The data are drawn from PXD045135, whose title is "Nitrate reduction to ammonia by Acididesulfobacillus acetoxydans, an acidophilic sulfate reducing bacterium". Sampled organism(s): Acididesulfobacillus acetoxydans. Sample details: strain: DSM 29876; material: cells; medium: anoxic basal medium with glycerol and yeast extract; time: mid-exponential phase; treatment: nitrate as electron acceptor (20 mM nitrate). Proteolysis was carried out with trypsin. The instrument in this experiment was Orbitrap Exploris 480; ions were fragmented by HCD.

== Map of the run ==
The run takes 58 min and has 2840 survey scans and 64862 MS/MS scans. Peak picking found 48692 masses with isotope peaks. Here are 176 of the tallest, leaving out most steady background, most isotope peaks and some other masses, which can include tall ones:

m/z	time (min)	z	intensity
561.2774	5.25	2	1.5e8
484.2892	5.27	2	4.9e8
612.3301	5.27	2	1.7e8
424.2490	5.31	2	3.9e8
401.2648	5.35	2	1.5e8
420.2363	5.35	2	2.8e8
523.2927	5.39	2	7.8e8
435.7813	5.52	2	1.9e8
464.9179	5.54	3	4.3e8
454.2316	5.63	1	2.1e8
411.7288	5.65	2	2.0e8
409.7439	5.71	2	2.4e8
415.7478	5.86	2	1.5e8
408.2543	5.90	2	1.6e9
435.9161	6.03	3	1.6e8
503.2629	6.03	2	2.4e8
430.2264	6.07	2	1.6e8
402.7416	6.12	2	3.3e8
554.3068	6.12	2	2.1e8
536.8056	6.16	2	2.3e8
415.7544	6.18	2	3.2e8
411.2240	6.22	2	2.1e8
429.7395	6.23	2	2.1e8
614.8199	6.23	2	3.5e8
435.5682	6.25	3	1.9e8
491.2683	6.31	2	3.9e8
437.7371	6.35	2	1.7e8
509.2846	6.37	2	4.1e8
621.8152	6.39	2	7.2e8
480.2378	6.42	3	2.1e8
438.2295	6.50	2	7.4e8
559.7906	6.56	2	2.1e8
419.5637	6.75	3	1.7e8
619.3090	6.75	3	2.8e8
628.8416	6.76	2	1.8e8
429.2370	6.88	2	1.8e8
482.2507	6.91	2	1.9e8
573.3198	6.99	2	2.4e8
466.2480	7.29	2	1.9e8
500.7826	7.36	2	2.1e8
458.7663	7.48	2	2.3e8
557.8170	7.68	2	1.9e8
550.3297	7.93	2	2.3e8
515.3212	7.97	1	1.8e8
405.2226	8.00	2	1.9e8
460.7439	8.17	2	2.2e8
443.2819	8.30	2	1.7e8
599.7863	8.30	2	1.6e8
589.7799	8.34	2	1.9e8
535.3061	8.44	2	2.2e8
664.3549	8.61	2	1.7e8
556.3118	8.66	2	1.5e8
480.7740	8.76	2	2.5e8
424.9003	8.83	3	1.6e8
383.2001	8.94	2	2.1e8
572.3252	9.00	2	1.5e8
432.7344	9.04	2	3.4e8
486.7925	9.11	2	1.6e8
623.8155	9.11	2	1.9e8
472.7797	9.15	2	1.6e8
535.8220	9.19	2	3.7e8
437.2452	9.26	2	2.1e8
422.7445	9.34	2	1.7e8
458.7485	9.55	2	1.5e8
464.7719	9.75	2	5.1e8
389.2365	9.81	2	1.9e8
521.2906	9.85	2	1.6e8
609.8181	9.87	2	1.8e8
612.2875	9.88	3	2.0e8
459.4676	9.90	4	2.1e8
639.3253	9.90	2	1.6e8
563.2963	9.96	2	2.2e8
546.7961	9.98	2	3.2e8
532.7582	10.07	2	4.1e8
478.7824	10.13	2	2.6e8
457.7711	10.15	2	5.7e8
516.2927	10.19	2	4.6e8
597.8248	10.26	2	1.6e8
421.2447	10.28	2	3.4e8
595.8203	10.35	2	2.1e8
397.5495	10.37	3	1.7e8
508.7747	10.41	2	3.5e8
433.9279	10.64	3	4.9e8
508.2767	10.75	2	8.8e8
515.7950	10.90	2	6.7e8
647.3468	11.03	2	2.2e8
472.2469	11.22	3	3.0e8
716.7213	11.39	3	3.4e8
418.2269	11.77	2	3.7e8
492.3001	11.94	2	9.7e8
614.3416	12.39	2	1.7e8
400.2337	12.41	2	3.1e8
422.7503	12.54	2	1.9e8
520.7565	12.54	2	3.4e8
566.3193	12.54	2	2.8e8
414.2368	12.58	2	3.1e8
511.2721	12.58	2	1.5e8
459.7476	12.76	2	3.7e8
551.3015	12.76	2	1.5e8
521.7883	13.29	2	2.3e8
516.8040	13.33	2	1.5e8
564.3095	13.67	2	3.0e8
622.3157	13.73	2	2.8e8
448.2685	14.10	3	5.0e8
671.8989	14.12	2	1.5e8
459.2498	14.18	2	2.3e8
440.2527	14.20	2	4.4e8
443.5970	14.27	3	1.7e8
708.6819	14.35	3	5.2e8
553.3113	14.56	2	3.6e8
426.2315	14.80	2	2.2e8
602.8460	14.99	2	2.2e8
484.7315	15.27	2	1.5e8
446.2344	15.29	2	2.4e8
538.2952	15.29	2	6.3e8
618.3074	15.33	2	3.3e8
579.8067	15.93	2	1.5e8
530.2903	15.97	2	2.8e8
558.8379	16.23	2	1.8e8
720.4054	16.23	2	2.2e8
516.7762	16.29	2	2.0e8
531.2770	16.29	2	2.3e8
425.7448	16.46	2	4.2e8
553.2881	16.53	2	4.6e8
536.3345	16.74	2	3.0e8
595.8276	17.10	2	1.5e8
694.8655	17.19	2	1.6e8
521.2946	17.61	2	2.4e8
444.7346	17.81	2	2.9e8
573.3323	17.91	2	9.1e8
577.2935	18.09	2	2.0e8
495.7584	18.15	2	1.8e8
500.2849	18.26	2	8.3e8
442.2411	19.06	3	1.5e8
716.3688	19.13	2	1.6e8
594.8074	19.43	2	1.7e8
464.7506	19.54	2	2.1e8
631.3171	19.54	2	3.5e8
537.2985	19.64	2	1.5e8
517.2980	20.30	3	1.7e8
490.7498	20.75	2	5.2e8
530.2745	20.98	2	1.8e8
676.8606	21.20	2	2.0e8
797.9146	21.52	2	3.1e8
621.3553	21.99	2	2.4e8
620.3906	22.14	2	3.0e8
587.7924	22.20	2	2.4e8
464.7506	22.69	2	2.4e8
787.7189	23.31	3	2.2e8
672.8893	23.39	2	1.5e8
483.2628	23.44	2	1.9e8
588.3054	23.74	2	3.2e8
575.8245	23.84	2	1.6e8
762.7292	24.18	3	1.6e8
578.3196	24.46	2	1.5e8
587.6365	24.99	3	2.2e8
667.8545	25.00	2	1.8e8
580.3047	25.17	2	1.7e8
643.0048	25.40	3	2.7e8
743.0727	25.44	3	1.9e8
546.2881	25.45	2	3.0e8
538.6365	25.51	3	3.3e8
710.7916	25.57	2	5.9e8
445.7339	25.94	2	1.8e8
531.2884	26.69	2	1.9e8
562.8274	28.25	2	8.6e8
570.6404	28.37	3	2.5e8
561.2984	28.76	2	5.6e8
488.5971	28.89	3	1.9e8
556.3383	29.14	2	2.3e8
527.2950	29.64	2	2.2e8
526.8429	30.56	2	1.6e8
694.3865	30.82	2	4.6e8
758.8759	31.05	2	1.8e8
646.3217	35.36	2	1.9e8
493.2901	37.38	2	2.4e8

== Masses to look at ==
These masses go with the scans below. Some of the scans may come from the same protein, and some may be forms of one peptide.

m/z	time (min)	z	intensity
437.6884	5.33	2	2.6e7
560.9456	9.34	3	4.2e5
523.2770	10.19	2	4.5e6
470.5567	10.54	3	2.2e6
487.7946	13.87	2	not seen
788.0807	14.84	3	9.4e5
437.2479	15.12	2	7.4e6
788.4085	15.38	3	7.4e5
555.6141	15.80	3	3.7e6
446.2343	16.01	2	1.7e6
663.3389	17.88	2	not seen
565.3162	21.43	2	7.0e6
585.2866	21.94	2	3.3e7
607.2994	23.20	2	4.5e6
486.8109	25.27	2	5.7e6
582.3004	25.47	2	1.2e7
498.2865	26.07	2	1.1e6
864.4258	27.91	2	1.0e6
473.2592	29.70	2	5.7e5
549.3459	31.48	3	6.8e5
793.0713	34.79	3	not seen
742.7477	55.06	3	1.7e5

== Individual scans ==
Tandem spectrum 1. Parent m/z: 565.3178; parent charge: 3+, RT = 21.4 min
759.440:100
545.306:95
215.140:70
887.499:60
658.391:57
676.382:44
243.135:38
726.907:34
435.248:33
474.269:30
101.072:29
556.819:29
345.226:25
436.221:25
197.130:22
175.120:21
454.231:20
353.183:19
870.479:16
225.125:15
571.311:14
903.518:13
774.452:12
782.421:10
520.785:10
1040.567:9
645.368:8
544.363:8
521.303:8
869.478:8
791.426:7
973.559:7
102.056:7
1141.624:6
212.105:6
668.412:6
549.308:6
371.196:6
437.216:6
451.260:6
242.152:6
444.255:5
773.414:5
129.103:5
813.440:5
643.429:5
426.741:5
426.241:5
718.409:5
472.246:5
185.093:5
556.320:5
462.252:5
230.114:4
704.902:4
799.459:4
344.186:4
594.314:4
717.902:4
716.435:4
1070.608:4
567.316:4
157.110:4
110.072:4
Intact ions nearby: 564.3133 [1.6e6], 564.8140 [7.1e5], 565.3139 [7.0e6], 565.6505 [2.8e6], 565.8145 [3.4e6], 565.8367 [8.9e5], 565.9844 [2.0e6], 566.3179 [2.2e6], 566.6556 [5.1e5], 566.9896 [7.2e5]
Fragment annotation: no assignments
What it could be: no peptide assigned

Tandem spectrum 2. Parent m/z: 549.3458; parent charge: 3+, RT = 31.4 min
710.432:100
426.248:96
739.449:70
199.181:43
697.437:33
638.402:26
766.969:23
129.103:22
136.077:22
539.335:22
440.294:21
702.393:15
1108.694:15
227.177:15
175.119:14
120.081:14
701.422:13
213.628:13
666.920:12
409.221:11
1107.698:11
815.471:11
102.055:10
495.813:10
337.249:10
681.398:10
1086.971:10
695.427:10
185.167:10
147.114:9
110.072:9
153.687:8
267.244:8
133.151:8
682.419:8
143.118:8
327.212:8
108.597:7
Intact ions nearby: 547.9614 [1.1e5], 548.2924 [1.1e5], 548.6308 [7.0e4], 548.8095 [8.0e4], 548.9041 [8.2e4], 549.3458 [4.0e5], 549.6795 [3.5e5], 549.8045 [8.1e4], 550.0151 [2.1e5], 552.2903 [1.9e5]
Fragment annotation: y1+ at 175.119 | a2+ at 199.181 | y4++ at 213.628 | b2+ at 227.177 | y4-NH3+ at 409.221 | y4+ at 426.248 | b9-H2O++ at 495.813 | y5+ at 539.335 | y6+ at 638.402 | y12++ at 666.920 | b6+ at 697.437 | y13-H2O++ at 701.422 | y13++ at 710.432 | y7+ at 739.449 | y14++ at 766.969 | b10+ at 1107.698 | b10+ isotope at 1108.694
What it could be:
1) LLSLRNPLTVLPGPR - 99%
Source protein: Sporulation stage II protein D, amidase enhancer LytB N-terminal (DEACI_2348, A0A8S0WYU4)

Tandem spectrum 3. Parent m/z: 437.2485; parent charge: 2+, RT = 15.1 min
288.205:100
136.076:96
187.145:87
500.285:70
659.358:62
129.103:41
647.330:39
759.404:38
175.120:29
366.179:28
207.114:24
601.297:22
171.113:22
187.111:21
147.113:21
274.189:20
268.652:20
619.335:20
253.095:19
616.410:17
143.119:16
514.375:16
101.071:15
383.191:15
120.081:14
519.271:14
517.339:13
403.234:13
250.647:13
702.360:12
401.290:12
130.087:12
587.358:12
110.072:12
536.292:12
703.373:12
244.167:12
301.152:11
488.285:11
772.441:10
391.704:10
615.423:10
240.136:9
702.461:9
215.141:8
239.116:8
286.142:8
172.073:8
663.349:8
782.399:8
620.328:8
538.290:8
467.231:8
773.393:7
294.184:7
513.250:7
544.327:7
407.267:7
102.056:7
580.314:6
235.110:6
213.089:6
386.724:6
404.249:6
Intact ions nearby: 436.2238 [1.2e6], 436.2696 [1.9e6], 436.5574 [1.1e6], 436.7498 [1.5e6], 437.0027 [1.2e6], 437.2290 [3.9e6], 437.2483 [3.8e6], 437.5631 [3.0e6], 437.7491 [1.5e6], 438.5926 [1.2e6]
Fragment annotation: H immonium at 110.072 | F immonium at 120.081 | y1-H2O+ at 129.103 | y1-NH3+ at 130.087 | y1+ at 147.113 | a2+ at 187.145 | b2+ at 215.141 | y2+ at 294.184 | internal-IDH at 366.179 | y6++ at 386.724 | y3+ at 407.267 | b4+ at 467.231 | internal-DHLF at 513.250 | y4+ at 544.327 | b5+ at 580.314 | y5+ at 659.358 | y6+ at 772.441
What it could be:
1) TIDHLFK - 99%
Source protein: Ribonuclease J (rnj, A0A8S0W4M4)
Probable second peptide in the scan: SFRQQYPDLR (3+, m/z 437.23): y1+ at 175.120 | b2+ at 235.110 | y2+ at 288.205 | y3+ at 403.234 | y4+ at 500.285 | b4+ at 519.271 | b5+ at 647.330 | y5+ at 663.349

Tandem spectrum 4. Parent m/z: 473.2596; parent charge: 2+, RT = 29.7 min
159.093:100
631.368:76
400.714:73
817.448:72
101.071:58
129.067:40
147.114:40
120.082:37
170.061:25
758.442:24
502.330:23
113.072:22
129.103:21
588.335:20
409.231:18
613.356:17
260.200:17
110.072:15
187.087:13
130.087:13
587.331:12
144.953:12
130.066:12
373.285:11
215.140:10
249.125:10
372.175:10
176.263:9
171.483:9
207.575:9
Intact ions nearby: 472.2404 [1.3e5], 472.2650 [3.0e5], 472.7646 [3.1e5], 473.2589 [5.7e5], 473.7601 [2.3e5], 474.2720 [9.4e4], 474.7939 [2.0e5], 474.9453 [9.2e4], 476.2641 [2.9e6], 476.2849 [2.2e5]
Fragment annotation: a2+ at 101.071 | b2+ at 129.067 | y1-H2O+ at 129.103 | y1-NH3+ at 130.087 | y1+ at 147.114 | W immonium at 159.093 | y2+ at 260.200 | y3+ at 373.285 | y6-NH3++ at 400.714 | y6++ at 409.231 | y4+ at 502.330 | y5-H2O+ at 613.356 | y5+ at 631.368 | y6+ at 817.448
What it could be:
1) GAWEELLK - 99%
Source protein: 4Fe-4S binding domain protein (DEACI_1495, A0A8S0VX41)

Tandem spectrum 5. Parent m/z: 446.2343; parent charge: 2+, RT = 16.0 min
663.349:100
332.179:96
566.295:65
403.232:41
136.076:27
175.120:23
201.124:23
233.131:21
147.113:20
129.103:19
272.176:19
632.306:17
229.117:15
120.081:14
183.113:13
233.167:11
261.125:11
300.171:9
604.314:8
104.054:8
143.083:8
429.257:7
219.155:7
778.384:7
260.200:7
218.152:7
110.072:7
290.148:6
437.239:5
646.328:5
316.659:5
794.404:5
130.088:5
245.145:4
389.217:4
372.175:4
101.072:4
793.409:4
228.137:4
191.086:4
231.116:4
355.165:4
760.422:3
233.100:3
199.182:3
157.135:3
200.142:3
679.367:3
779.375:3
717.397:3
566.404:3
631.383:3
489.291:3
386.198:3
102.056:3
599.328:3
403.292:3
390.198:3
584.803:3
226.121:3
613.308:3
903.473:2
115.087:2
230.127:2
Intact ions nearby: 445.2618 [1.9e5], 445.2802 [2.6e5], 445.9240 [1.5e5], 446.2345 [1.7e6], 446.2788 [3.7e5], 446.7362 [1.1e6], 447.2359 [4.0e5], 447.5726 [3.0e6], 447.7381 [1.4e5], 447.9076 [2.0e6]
Fragment annotation: Y immonium at 136.076 | y1+ at 175.120 | a2+ at 201.124 | b2+ at 229.117 | internal-PY-CO at 233.131 | internal-PY at 261.125 | y2+ at 290.148 | y5++ at 332.179 | y3+ at 403.232 | y4+ at 566.295 | y5-NH3+ at 646.328 | y5+ at 663.349 | y6+ at 778.384
What it could be:
1) LDPYLDR - 99%
Source protein: 2-oxoglutarate synthase subunit KorA (DEACI_2105, A0A8S0W394)

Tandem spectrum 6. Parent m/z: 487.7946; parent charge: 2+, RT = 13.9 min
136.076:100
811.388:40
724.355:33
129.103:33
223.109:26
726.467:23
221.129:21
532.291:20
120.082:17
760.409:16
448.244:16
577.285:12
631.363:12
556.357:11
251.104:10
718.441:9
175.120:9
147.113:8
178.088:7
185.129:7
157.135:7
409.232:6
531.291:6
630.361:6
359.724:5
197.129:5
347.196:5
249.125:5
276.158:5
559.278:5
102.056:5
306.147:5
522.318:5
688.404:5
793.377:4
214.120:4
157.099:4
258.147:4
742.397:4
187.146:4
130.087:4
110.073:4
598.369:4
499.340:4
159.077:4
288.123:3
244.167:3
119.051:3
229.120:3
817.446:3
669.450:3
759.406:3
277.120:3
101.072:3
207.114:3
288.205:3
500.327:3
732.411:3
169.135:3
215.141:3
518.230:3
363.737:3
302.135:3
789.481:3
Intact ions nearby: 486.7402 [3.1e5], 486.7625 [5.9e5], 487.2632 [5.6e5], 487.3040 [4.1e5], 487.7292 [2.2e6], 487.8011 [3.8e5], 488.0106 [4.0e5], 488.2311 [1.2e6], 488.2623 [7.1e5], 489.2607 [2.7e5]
Fragment annotation: F immonium at 120.082 | y1-H2O+ at 129.103 | y1-NH3+ at 130.087 | y1+ at 147.113 | a2+ at 221.129 | b2+ at 249.125 | b3+ at 306.147 | y7++ at 363.737 | y4+ at 499.340 | y5+ at 556.357 | y6+ at 669.450 | y7+ at 726.467
What it could be:
1) TFGLGPVRK - 99%
Source protein: Sporulation stage II protein D, amidase enhancer LytB N-terminal (DEACI_2348, A0A8S0WYU4)
Probable second peptide in the scan: YSFETAEK (2+, m/z 487.73): b2+ at 251.104 | y2+ at 276.158 | y3+ at 347.196 | y4+ at 448.244 | y5+ at 577.285 | y6+ at 724.355 | y7+ at 811.388

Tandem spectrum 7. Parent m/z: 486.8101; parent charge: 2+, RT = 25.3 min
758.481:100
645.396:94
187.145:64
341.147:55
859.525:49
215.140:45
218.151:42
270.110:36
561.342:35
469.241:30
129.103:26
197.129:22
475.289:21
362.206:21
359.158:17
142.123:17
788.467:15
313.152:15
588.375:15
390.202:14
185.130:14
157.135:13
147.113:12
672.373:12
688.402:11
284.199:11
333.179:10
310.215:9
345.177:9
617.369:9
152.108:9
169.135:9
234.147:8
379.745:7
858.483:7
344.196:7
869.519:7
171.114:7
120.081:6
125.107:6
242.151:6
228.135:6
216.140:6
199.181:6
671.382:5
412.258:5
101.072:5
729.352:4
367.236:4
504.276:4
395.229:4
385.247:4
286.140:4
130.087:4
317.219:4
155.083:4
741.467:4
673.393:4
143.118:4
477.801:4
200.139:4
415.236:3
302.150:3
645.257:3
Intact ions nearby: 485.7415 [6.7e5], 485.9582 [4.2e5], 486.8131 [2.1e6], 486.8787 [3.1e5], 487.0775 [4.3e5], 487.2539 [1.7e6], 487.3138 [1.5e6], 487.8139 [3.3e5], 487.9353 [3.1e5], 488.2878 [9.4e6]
Fragment annotation: Q immonium at 101.072 | y1-H2O+ at 129.103 | y1-NH3+ at 130.087 | internal-LG-CO at 143.118 | y1+ at 147.113 | internal-LG at 171.114 | a2+ at 187.145 | b2-H2O+ at 197.129 | b2+ at 215.140 | y2+ at 234.147 | internal-IQ at 242.151 | b3-H2O+ at 310.215 | y3-H2O+ at 344.196 | y3-NH3+ at 345.177 | y3+ at 362.206 | b4-H2O+ at 367.236 | y7++ at 379.745 | b4+ at 385.247 | y4+ at 475.289 | precursor-H2O++ at 477.801 | y5+ at 588.375 | y6+ at 645.396 | y7+ at 758.481 | y8+ at 859.525
What it could be:
1) LTLGLIQSK - 99%
Source protein: Ribonuclease J (rnj, A0A8S0W4M4)
Probable second peptide in the scan: LAVQPFGLK (2+, m/z 486.80): b2+ at 185.130 | b3+ at 284.199 | y3+ at 317.219 | b4+ at 412.258 | y5+ at 561.342 | y7+ at 788.467

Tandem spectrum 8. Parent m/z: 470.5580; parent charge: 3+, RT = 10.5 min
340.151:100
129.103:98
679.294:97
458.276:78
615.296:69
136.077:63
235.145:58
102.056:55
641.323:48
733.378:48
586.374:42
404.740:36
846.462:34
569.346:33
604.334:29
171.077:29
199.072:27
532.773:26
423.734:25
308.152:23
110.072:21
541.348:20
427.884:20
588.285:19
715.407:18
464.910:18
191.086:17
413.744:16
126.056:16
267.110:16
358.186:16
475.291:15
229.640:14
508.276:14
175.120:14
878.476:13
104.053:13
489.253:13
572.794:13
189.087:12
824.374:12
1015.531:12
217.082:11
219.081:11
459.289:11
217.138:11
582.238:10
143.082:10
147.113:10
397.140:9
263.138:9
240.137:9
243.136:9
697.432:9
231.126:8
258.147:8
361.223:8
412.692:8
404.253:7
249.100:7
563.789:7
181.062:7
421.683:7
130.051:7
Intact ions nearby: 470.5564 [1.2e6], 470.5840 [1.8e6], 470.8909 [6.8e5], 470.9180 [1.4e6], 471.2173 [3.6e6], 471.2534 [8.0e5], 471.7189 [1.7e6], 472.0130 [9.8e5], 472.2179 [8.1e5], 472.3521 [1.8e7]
Fragment annotation: a1+ at 102.056 | M immonium at 104.053 | y1-H2O+ at 129.103 | y1+ at 147.113 | a2+ at 189.087 | b2-H2O+ at 199.072 | b2+ at 217.082 | y2-H2O+ at 258.147 | y6-H2O++ at 358.186 | y3+ at 404.253 | y7++ at 423.734 | y4+ at 475.291 | y8++ at 489.253 | y9++ at 532.773 | y10-H2O++ at 588.285 | y5+ at 604.334 | y6+ at 733.378 | y7+ at 846.462
What it could be:
1) ESESMLEEAKEK - 99%
Source protein: Ribonuclease J (rnj, A0A8S0W4M4)
Probable second peptide in the scan: KHEHYEKPSVR (3+, m/z 470.58): y1+ at 175.120 | y3+ at 361.223 | y4+ at 458.276 | y5+ at 586.374 | b6+ at 824.374 | y7+ at 878.476

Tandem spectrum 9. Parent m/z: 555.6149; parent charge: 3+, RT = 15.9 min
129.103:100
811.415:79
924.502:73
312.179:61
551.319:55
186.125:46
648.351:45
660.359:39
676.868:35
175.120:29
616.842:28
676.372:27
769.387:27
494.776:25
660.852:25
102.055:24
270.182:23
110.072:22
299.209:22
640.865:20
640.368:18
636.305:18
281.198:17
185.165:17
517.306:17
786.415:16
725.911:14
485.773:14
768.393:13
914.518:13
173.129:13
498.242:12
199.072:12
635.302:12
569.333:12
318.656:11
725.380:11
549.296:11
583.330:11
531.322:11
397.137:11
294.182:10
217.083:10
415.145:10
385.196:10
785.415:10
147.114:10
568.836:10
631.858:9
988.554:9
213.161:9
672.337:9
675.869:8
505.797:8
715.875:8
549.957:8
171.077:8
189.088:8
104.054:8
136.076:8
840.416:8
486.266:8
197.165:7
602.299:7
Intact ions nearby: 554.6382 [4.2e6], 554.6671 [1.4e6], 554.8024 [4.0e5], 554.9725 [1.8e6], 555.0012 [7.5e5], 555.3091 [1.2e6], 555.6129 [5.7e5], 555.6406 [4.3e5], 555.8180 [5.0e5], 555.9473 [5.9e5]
Compared with scan 8, the neutral mass is about 255.17 Da heavier. Shared peaks include scan 8's b2+. Moved by the same mass, divided by the ion's charge: that scan's y6+ to 988.554 (y8+ here), y7++ to 551.319 (y9++ here), y8++ to 616.842 (y10++ here), y9++ to 660.359 (y11++ here).
Fragment annotation: a1+ at 102.055 | M immonium at 104.054 | y1+ at 175.120 | a2+ at 189.088 | b2-H2O+ at 199.072 | b2+ at 217.083 | b4-H2O+ at 415.145 | y8-H2O++ at 485.773 | y8-NH3++ at 486.266 | y8++ at 494.776 | y4+ at 531.322 | y9++ at 551.319 | y10++ at 616.842 | y11++ at 660.359 | y12-H2O++ at 715.875 | y13++ at 768.393 | y8+ at 988.554
What it could be:
1) ESESMLEEAKEKVR - 99%
Source protein: Ribonuclease J (rnj, A0A8S0W4M4)
Probable second peptide in the scan: SLREDALKLHADHR (3+, m/z 554.30): y2+ at 312.179 | y4+ at 498.242 | y5+ at 635.302 | b6+ at 672.337 | b7+ at 785.415

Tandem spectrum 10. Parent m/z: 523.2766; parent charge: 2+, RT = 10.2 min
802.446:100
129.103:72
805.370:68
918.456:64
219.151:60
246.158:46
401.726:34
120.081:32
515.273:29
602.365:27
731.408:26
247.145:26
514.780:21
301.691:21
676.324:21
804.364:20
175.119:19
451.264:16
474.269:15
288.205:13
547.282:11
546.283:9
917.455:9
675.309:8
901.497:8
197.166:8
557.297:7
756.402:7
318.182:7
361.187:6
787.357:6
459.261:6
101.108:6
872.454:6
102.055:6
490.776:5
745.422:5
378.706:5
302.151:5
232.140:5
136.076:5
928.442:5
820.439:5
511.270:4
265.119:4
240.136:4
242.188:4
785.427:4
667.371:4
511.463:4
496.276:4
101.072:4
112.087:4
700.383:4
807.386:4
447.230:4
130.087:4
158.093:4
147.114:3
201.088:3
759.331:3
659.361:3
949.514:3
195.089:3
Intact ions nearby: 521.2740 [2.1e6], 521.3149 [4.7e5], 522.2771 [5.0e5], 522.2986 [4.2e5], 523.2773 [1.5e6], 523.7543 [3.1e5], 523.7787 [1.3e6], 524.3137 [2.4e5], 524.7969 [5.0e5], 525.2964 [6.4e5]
Fragment annotation: Q immonium at 101.072 | a1+ at 101.108 | E immonium at 102.055 | R-NH3 immonium at 112.087 | y1-NH3+ at 158.093 | y1+ at 175.119 | y2+ at 232.140 | b2+ at 242.188 | y4+ at 546.283 | y5+ at 675.309 | y6+ at 804.364 | y7+ at 917.455
What it could be:
1) KLEEWQGR - 90%
Source protein: 5'-nucleotidase SurE (surE, A0A8S0WNE9)

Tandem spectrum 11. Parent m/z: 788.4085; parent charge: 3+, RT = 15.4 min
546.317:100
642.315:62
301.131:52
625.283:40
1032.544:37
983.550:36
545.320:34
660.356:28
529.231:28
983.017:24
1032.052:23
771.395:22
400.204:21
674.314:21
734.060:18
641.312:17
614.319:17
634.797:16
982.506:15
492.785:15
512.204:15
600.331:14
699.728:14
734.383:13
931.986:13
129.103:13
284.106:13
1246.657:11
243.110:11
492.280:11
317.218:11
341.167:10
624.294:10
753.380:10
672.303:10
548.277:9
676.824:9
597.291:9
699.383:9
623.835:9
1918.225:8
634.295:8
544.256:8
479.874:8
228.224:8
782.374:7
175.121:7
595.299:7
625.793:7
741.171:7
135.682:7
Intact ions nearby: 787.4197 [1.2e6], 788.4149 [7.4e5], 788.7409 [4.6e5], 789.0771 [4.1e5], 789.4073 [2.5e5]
Fragment annotation: y1-H2O+ at 129.103 | b2+ at 301.131 | b3+ at 400.204 | y10++ at 492.280 | y6+ at 600.331 | b12-H2O++ at 625.283 | b12++ at 634.295 | y19++ at 931.986 | y20++ at 982.506 | y10+ at 983.550 | y21++ at 1032.052
What it could be:
1) YHVTGLTHGEN[+0.9840]GLPTGKPEVAGK - 75%
Source protein: 2-oxoglutarate synthase subunit KorA (DEACI_2105, A0A8S0W394), if the peptide is right

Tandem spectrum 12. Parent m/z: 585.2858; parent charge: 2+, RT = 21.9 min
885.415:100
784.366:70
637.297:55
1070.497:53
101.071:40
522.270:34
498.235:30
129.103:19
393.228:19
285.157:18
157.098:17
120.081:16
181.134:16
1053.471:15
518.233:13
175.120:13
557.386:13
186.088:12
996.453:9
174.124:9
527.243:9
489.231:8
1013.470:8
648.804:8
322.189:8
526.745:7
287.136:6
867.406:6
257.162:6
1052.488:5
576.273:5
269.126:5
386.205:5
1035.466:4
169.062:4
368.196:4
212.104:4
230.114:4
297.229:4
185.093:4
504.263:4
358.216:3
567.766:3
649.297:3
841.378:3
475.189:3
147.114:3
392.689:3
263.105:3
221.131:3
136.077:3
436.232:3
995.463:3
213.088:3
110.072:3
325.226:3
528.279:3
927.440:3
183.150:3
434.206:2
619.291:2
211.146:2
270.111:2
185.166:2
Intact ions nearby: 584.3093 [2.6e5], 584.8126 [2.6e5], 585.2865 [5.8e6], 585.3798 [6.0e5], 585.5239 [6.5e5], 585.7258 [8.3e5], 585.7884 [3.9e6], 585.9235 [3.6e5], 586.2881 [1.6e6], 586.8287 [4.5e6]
Fragment annotation: Q immonium at 101.071 | F immonium at 120.081 | a2+ at 129.103 | b2+ at 157.098 | y1+ at 175.120 | internal-GQ at 186.088 | internal-QT-H2O at 212.104 | internal-QT at 230.114 | a3+ at 257.162 | internal-FD at 263.105 | internal-GQT-H2O at 269.126 | b3+ at 285.157 | internal-GQT at 287.136 | y2+ at 322.189 | b4-H2O+ at 368.196 | b4+ at 386.205 | y6++ at 392.689 | y3+ at 393.228 | y7-H2O++ at 434.206 | y8-H2O++ at 498.235 | y4-H2O+ at 504.263 | y4+ at 522.270 | y9-H2O++ at 526.745 | y9-NH3++ at 527.243 | y5-H2O+ at 619.291 | y5+ at 637.297 | y6+ at 784.366 | y7-H2O+ at 867.406 | y7+ at 885.415 | y8-NH3+ at 996.453 | y8+ at 1013.470 | y9-H2O+ at 1052.488 | y9-NH3+ at 1053.471 | y9+ at 1070.497
What it could be:
1) VGQTFDEAFR - 99%
Source protein: Ribonuclease J (rnj, A0A8S0W4M4)

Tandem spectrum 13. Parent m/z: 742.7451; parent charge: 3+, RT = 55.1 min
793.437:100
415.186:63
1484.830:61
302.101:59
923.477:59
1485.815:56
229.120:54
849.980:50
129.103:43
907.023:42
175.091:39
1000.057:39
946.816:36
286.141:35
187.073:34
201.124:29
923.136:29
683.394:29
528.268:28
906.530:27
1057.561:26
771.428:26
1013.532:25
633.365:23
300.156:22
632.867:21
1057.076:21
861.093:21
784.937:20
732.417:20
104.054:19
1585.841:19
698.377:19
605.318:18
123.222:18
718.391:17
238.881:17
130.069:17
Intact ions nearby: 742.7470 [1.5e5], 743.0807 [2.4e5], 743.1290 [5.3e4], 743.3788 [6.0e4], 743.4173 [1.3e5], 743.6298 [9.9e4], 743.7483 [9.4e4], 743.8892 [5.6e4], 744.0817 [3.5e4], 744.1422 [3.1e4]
Fragment annotation: M immonium at 104.054 | internal-GE at 187.073 | a2+ at 201.124 | b2+ at 229.120 | b3+ at 286.141 | internal-GEL at 300.156 | internal-DGE at 302.101 | b4+ at 415.186 | b5+ at 528.268 | y5+ at 605.318 | y6+ at 718.391 | y14-NH3++ at 784.937 | y14++ at 793.437 | y15++ at 849.980 | y16++ at 906.530 | y19++ at 1057.076 | y13+ at 1484.830 | y14+ at 1585.841
What it could be:
1) IDGELITPGEILEKIREVMA - 90%
Source protein: 2-oxoglutarate synthase subunit KorA (DEACI_2105, A0A8S0W394)

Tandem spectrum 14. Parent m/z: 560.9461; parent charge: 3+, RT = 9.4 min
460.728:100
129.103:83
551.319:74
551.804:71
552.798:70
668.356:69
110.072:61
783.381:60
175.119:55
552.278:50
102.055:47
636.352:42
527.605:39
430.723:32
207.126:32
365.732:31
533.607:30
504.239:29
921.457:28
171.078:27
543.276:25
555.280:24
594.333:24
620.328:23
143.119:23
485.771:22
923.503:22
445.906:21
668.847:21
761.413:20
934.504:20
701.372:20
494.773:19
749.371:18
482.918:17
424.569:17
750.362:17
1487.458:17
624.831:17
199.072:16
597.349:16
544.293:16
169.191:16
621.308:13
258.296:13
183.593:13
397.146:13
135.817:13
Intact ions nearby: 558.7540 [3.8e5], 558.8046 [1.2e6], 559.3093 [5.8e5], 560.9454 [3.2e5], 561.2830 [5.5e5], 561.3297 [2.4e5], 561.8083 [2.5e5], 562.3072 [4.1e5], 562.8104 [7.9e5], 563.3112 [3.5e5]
Relative to scan 9, this peptide measures about 15.99 Da heavier. Recurring here: scan 9's y1+, y8++ and y9++. Moved by the same mass, divided by the ion's charge: scan 9's y10++ to 624.831, y11++ to 668.356.
Fragment annotation: a1+ at 102.055 | y1+ at 175.119 | b2-H2O+ at 199.072 | y6++ at 365.732 | y11+++ at 445.906 | y8-H2O++ at 485.771 | y8++ at 494.773 | y9++ at 551.319 | y10++ at 624.831 | y11-CH4SO++ at 636.352 | y11++ at 668.356
What it could be:
1) ESESM[+15.9949]LEEAKEKVR - 90%
Source protein: Ribonuclease J (rnj, A0A8S0W4M4)

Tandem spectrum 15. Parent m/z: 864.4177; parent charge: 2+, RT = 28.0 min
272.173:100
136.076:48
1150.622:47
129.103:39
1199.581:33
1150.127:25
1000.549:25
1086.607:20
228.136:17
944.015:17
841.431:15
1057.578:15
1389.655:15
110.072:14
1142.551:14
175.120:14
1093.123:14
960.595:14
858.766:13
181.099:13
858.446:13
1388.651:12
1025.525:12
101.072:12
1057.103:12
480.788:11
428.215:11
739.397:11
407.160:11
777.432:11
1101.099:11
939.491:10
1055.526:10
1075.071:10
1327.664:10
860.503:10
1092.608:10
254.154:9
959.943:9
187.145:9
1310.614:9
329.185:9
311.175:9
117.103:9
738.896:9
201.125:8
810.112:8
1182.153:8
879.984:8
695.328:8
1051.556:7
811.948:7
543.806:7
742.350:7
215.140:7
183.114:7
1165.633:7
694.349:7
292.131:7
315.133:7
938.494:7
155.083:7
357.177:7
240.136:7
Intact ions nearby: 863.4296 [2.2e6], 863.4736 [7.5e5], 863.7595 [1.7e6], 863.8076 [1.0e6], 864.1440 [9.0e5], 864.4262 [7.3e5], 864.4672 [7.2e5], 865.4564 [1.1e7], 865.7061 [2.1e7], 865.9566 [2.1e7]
Fragment annotation: Q immonium at 101.072 | Y immonium at 136.076 | y1+ at 175.120 | b2-H2O+ at 183.114 | b2+ at 201.125 | b3-H2O+ at 254.154 | y6+ at 694.349 | y7+ at 841.431 | y9+ at 1055.526 | y10+ at 1142.551 | y11+ at 1199.581 | y12-NH3+ at 1310.614
What it could be:
1) VTAEQGSDVFEYAVGR - 90%
Source protein: 4Fe-4S binding domain protein (DEACI_1495, A0A8S0VX41)

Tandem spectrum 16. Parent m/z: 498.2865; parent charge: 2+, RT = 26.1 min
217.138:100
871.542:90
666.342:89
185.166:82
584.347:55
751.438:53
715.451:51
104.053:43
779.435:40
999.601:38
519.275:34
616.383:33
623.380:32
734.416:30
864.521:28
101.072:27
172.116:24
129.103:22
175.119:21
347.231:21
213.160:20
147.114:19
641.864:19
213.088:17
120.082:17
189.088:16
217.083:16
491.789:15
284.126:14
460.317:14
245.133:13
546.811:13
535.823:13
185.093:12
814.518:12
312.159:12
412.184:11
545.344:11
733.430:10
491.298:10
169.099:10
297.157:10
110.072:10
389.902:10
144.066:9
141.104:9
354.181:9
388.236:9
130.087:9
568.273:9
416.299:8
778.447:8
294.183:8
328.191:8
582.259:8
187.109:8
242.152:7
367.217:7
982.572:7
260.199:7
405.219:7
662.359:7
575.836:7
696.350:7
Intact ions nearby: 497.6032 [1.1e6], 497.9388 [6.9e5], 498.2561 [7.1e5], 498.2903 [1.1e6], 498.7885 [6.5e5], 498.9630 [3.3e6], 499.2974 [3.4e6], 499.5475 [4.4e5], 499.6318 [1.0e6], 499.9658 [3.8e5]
Fragment annotation: Q immonium at 101.072 | M immonium at 104.053 | y1-H2O+ at 129.103 | y1-NH3+ at 130.087 | y1+ at 147.114 | a2+ at 217.138 | b2+ at 245.133 | y2+ at 260.199 | y3+ at 347.231 | y6-H2O++ at 367.217 | y4+ at 460.317 | y5+ at 623.380 | y6-H2O+ at 733.430 | y6-NH3+ at 734.416 | y6+ at 751.438 | y7+ at 864.521
What it could be:
1) MLQYLSIK - 99%
Source protein: Glycosyl transferase 2 (DEACI_0190, A0A8S0WKS4)
Probable second peptide in the scan: LVDPAQGVVAELKR (3+, m/z 498.96): y1+ at 175.119 | b2+ at 213.160 | b3+ at 328.191 | y3+ at 416.299 | y4+ at 545.344 | y5+ at 616.383 | y6+ at 715.451 | y7+ at 814.518 | y8+ at 871.542 | y9+ at 999.601

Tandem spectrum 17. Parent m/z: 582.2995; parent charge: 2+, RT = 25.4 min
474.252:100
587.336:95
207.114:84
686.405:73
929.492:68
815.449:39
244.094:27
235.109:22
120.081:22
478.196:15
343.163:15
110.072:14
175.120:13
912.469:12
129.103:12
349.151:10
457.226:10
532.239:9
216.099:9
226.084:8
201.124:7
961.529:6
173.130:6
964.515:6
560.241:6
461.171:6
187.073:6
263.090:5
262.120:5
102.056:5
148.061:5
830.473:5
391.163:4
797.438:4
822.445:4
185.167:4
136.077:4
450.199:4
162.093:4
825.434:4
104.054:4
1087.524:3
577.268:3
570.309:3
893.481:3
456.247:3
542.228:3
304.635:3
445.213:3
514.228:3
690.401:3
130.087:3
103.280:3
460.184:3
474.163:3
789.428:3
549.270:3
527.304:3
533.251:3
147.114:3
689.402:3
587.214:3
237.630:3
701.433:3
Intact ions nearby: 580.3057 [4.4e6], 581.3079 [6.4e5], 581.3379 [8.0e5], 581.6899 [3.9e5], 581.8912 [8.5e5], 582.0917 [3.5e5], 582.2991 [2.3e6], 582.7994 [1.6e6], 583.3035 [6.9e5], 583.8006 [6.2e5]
Fragment annotation: E immonium at 102.056 | M immonium at 104.054 | F immonium at 120.081 | y1+ at 175.120 | a2+ at 207.114 | internal-NE-CO at 216.099 | internal-NE-H2O at 226.084 | b2+ at 235.109 | internal-NE at 244.094 | internal-FN at 262.120 | internal-NEV at 343.163 | b3+ at 349.151 | internal-FNE at 391.163 | a4+ at 450.199 | y8-H2O++ at 456.247 | y4-NH3+ at 457.226 | b4-H2O+ at 460.184 | b4-NH3+ at 461.171 | y4+ at 474.252 | b4+ at 478.196 | a5+ at 549.270 | b5-NH3+ at 560.241 | y5-NH3+ at 570.309 | b5+ at 577.268 | y5+ at 587.336 | y6+ at 686.405 | y7-H2O+ at 797.438 | y7+ at 815.449 | y8-NH3+ at 912.469 | y8+ at 929.492
What it could be:
1) SFNEVLPMAR - 99%
Source protein: Glycosyl transferase 2 (DEACI_0190, A0A8S0WKS4)

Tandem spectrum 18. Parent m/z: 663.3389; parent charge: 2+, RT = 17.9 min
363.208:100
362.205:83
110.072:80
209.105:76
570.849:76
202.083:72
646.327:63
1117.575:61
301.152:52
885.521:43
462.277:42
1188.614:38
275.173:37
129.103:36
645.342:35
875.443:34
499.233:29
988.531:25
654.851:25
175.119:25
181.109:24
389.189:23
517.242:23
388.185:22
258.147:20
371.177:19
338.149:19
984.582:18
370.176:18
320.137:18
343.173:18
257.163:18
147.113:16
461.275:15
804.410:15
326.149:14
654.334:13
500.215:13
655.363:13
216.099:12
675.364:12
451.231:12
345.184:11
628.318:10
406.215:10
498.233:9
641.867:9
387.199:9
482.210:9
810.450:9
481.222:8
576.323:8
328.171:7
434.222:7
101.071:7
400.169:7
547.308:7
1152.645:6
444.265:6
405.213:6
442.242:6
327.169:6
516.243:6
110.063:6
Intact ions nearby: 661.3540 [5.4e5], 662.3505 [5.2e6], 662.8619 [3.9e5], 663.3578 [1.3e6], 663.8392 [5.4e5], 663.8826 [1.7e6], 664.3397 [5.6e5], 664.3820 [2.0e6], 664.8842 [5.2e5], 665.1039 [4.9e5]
Fragment annotation: Q immonium at 101.071 | H immonium at 110.072 | y1+ at 175.119 | a2+ at 181.109 | b2+ at 209.105 | b3-H2O+ at 320.137 | b3+ at 338.149 | y4+ at 434.222 | b4+ at 451.231 | y5+ at 547.308 | precursor-H2O++ at 654.334 | y6+ at 675.364 | y7+ at 804.410 | y8+ at 875.443 | y9+ at 988.531 | y10+ at 1117.575 | y11+ at 1188.614
What it could be:
1) HAELAEQLGMAR - 99%
Source protein: Ribonuclease J (rnj, A0A8S0W4M4)
Probable second peptide in the scan: ADRVPSLALGTAR (2+, m/z 663.88): b3+ at 343.173 | b4+ at 442.242 | b8+ at 810.450 | y9+ at 885.521 | b12+ at 1152.645

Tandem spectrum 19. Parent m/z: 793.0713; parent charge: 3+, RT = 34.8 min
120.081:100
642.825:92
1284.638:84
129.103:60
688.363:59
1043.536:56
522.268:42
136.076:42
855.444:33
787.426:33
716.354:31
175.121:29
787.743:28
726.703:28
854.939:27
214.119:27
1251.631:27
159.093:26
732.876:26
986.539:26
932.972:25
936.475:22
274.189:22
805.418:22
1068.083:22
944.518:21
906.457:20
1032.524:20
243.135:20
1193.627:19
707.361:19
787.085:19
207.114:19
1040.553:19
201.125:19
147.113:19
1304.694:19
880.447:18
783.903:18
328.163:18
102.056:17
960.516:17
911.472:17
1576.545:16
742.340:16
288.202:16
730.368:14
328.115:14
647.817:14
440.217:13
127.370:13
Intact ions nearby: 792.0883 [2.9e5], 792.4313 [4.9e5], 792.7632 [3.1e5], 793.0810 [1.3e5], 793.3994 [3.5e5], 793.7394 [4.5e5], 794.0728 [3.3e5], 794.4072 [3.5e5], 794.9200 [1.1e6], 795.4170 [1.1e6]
Fragment annotation: E immonium at 102.056 | F immonium at 120.081 | W immonium at 159.093 | y1+ at 175.121 | a2+ at 207.114 | y2+ at 274.189 | internal-NVN at 328.163 | y9++ at 522.268 | y12++ at 642.825 | y13-H2O++ at 707.361 | y13++ at 716.354 | y17++ at 936.475 | y9+ at 1043.536 | y12+ at 1284.638
What it could be:
1) FSTGLLNVNFPGSPGDEWKGVR - 90%
Source protein: 5'-nucleotidase SurE (surE, A0A8S0WNE9)

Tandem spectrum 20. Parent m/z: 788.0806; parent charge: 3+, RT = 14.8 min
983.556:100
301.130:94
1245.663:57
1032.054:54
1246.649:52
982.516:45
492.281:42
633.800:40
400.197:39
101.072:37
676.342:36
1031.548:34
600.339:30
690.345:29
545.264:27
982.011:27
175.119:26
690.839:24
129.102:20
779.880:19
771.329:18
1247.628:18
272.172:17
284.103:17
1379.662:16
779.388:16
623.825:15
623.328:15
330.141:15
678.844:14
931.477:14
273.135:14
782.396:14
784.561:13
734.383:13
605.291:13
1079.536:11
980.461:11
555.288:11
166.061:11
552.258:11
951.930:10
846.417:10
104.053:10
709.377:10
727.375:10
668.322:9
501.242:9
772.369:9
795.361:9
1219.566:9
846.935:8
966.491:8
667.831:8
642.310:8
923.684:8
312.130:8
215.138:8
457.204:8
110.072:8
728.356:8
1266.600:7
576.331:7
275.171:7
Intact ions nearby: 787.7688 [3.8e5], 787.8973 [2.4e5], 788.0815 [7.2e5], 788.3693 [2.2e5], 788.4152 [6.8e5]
Fragment annotation: H immonium at 110.072 | y1-H2O+ at 129.102 | internal-LT at 215.138 | a2+ at 273.135 | y3+ at 275.171 | b2+ at 301.130 | b3+ at 400.197 | y10++ at 492.281 | b4+ at 501.242 | y6+ at 600.339 | b11++ at 605.291 | b12++ at 633.800 | b13++ at 690.345 | y15++ at 727.375 | precursor-NH3+++ at 782.396 | y19++ at 931.477 | b9+ at 966.491 | y20++ at 982.011 | y20++ isotope at 982.516 | y10+ at 983.556 | y21++ at 1031.548 | y21++ isotope at 1032.054 | b12+ at 1266.600 | b13+ at 1379.662
What it could be:
1) YHVTGLTHGENGLPTGKPEVAGK - 90%
Source protein: 2-oxoglutarate synthase subunit KorA (DEACI_2105, A0A8S0W394)

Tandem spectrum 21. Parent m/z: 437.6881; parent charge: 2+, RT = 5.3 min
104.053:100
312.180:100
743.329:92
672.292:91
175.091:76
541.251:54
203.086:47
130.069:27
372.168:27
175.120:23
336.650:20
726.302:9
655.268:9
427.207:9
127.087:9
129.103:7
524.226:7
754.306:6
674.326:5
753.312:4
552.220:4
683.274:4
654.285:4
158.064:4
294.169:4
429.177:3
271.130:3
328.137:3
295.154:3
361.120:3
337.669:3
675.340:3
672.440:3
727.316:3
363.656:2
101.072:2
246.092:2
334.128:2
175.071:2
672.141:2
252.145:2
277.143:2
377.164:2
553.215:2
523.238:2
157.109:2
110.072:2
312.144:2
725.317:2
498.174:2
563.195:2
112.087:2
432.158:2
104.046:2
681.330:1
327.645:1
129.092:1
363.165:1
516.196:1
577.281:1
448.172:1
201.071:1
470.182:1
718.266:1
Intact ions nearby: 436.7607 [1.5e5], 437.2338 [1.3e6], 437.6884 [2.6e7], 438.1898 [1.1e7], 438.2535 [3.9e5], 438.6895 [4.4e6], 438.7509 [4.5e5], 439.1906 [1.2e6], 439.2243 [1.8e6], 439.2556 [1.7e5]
Fragment annotation: M immonium at 104.053 | H immonium at 110.072 | R-NH3 immonium at 112.087 | y1-H2O+ at 157.109 | a2+ at 175.091 | y1+ at 175.120 | b2+ at 203.086 | internal-MN at 246.092 | y4++ at 271.130 | y2-H2O+ at 294.169 | y2-NH3+ at 295.154 | y2+ at 312.180 | y5-H2O++ at 327.645 | y5-NH3++ at 328.137 | b3+ at 334.128 | y5++ at 336.650 | internal-MND at 361.120 | y6-H2O++ at 363.165 | y6-NH3++ at 363.656 | y6++ at 372.168 | y3+ at 427.207 | precursor-NH3++ at 429.177 | internal-AMND at 432.158 | b4+ at 448.172 | y4-H2O+ at 523.238 | y4-NH3+ at 524.226 | y4+ at 541.251 | b5+ at 563.195 | y5-H2O+ at 654.285 | y5-NH3+ at 655.268 | y5+ at 672.292 | y6-H2O+ at 725.317 | y6-NH3+ at 726.302 | y6+ at 743.329
What it could be:
1) MAMNDHR - 99%
Source protein: Ribonuclease J (rnj, A0A8S0W4M4)

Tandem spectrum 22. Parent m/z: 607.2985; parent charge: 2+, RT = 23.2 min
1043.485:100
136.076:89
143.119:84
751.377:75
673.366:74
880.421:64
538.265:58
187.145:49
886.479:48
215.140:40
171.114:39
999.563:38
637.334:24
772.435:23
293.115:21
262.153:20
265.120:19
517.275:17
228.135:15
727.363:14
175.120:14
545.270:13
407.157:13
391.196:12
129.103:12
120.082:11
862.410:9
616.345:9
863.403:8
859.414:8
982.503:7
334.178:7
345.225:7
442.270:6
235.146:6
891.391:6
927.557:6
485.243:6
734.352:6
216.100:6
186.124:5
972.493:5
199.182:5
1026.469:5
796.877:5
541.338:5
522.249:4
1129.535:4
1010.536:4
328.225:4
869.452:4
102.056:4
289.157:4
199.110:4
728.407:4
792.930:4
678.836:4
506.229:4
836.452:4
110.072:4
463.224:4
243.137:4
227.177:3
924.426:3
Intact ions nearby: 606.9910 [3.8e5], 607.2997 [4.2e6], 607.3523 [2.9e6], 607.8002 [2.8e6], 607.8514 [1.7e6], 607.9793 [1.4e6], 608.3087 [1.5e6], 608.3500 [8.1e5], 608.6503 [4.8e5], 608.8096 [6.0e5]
Fragment annotation: E immonium at 102.056 | F immonium at 120.082 | Y immonium at 136.076 | a2+ at 143.119 | b2+ at 171.114 | y1+ at 175.120 | y2+ at 262.153 | internal-YE-CO at 265.120 | internal-YE at 293.115 | b3+ at 334.178 | y3+ at 391.196 | internal-YEN at 407.157 | b4+ at 463.224 | internal-VYEN at 506.229 | y8++ at 522.249 | y4+ at 538.265 | y5+ at 637.334 | y6-NH3+ at 734.352 | y6+ at 751.377 | y7-H2O+ at 862.410 | y7-NH3+ at 863.403 | y7+ at 880.421 | y8+ at 1043.485
What it could be:
1) AVYENVFESR - 99%
Source protein: 5'-nucleotidase SurE (surE, A0A8S0WNE9)
Probable second peptide in the scan: TIINVGVGDAVR (2+, m/z 607.35): b2+ at 215.140 | b3+ at 328.225 | y3+ at 345.225 | b4+ at 442.270 | y5+ at 517.275 | b5+ at 541.338 | y6+ at 616.345 | y7+ at 673.366 | y8+ at 772.435 | y9+ at 886.479 | y10+ at 999.563

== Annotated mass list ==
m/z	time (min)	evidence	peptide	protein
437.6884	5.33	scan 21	MAMNDHR	rnj
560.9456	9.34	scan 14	ESESM[+15.9949]LEEAKEKVR	rnj
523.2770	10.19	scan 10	KLEEWQGR	surE
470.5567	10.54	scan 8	ESESMLEEAKEK	rnj
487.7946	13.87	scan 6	TFGLGPVRK	Sporulation stage II protein D, amidase enhancer LytB N-terminal (A0A8S0WYU4)
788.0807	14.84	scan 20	YHVTGLTHGENGLPTGKPEVAGK	2-oxoglutarate synthase subunit KorA (A0A8S0W394)
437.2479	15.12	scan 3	TIDHLFK	rnj
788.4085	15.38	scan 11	YHVTGLTHGEN[+0.9840]GLPTGKPEVAGK (uncertain)	2-oxoglutarate synthase subunit KorA (A0A8S0W394), if the peptide is right
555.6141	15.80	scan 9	ESESMLEEAKEKVR	rnj
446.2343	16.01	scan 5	LDPYLDR	2-oxoglutarate synthase subunit KorA (A0A8S0W394)
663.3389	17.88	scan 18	HAELAEQLGMAR	rnj
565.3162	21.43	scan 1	not assigned	-
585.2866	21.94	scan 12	VGQTFDEAFR	rnj
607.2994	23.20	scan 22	AVYENVFESR	surE
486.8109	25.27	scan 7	LTLGLIQSK	rnj
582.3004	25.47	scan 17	SFNEVLPMAR	Glycosyl transferase 2 (A0A8S0WKS4)
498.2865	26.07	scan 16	MLQYLSIK	Glycosyl transferase 2 (A0A8S0WKS4)
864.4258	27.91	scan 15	VTAEQGSDVFEYAVGR	4Fe-4S binding domain protein (A0A8S0VX41)
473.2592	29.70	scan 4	GAWEELLK	4Fe-4S binding domain protein (A0A8S0VX41)
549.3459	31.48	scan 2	LLSLRNPLTVLPGPR	Sporulation stage II protein D, amidase enhancer LytB N-terminal (A0A8S0WYU4)
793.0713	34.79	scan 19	FSTGLLNVNFPGSPGDEWKGVR	surE
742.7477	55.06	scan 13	IDGELITPGEILEKIREVMA	2-oxoglutarate synthase subunit KorA (A0A8S0W394)

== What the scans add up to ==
- Scans 2 and 6: 2 peptides of Sporulation stage II protein D, amidase enhancer LytB N-terminal (DEACI_2348, A0A8S0WYU4). These scans cover residues 280-288 and 355-369 of its 435 residues.
- Scans 3, 7, 8, 9, 12, 14, 18 and 21: 7 peptides of Ribonuclease J (rnj, A0A8S0W4M4). These scans cover residues 97-105, 209-218, 309-315, 342-348, 397-408 and 494-507 of its 554 residues.
- Scans 4 and 15: 2 peptides of 4Fe-4S binding domain protein (DEACI_1495, A0A8S0VX41). These scans cover residues 30-45 and 121-128 of its 315 residues.
- Scans 5, 13 and 20: 3 peptides of 2-oxoglutarate synthase subunit KorA (DEACI_2105, A0A8S0W394). These scans cover residues 223-245, 254-260 and 353-372 of its 372 residues. Scan 11 may belong here too.
- Scans 10, 19 and 22: 3 peptides of 5'-nucleotidase SurE (surE, A0A8S0WNE9). These scans cover residues 162-183, 190-199 and 246-253 of its 259 residues.
- Scans 16 and 17: 2 peptides of Glycosyl transferase 2 (DEACI_0190, A0A8S0WKS4). These scans cover residues 22-31 and 294-301 of its 305 residues.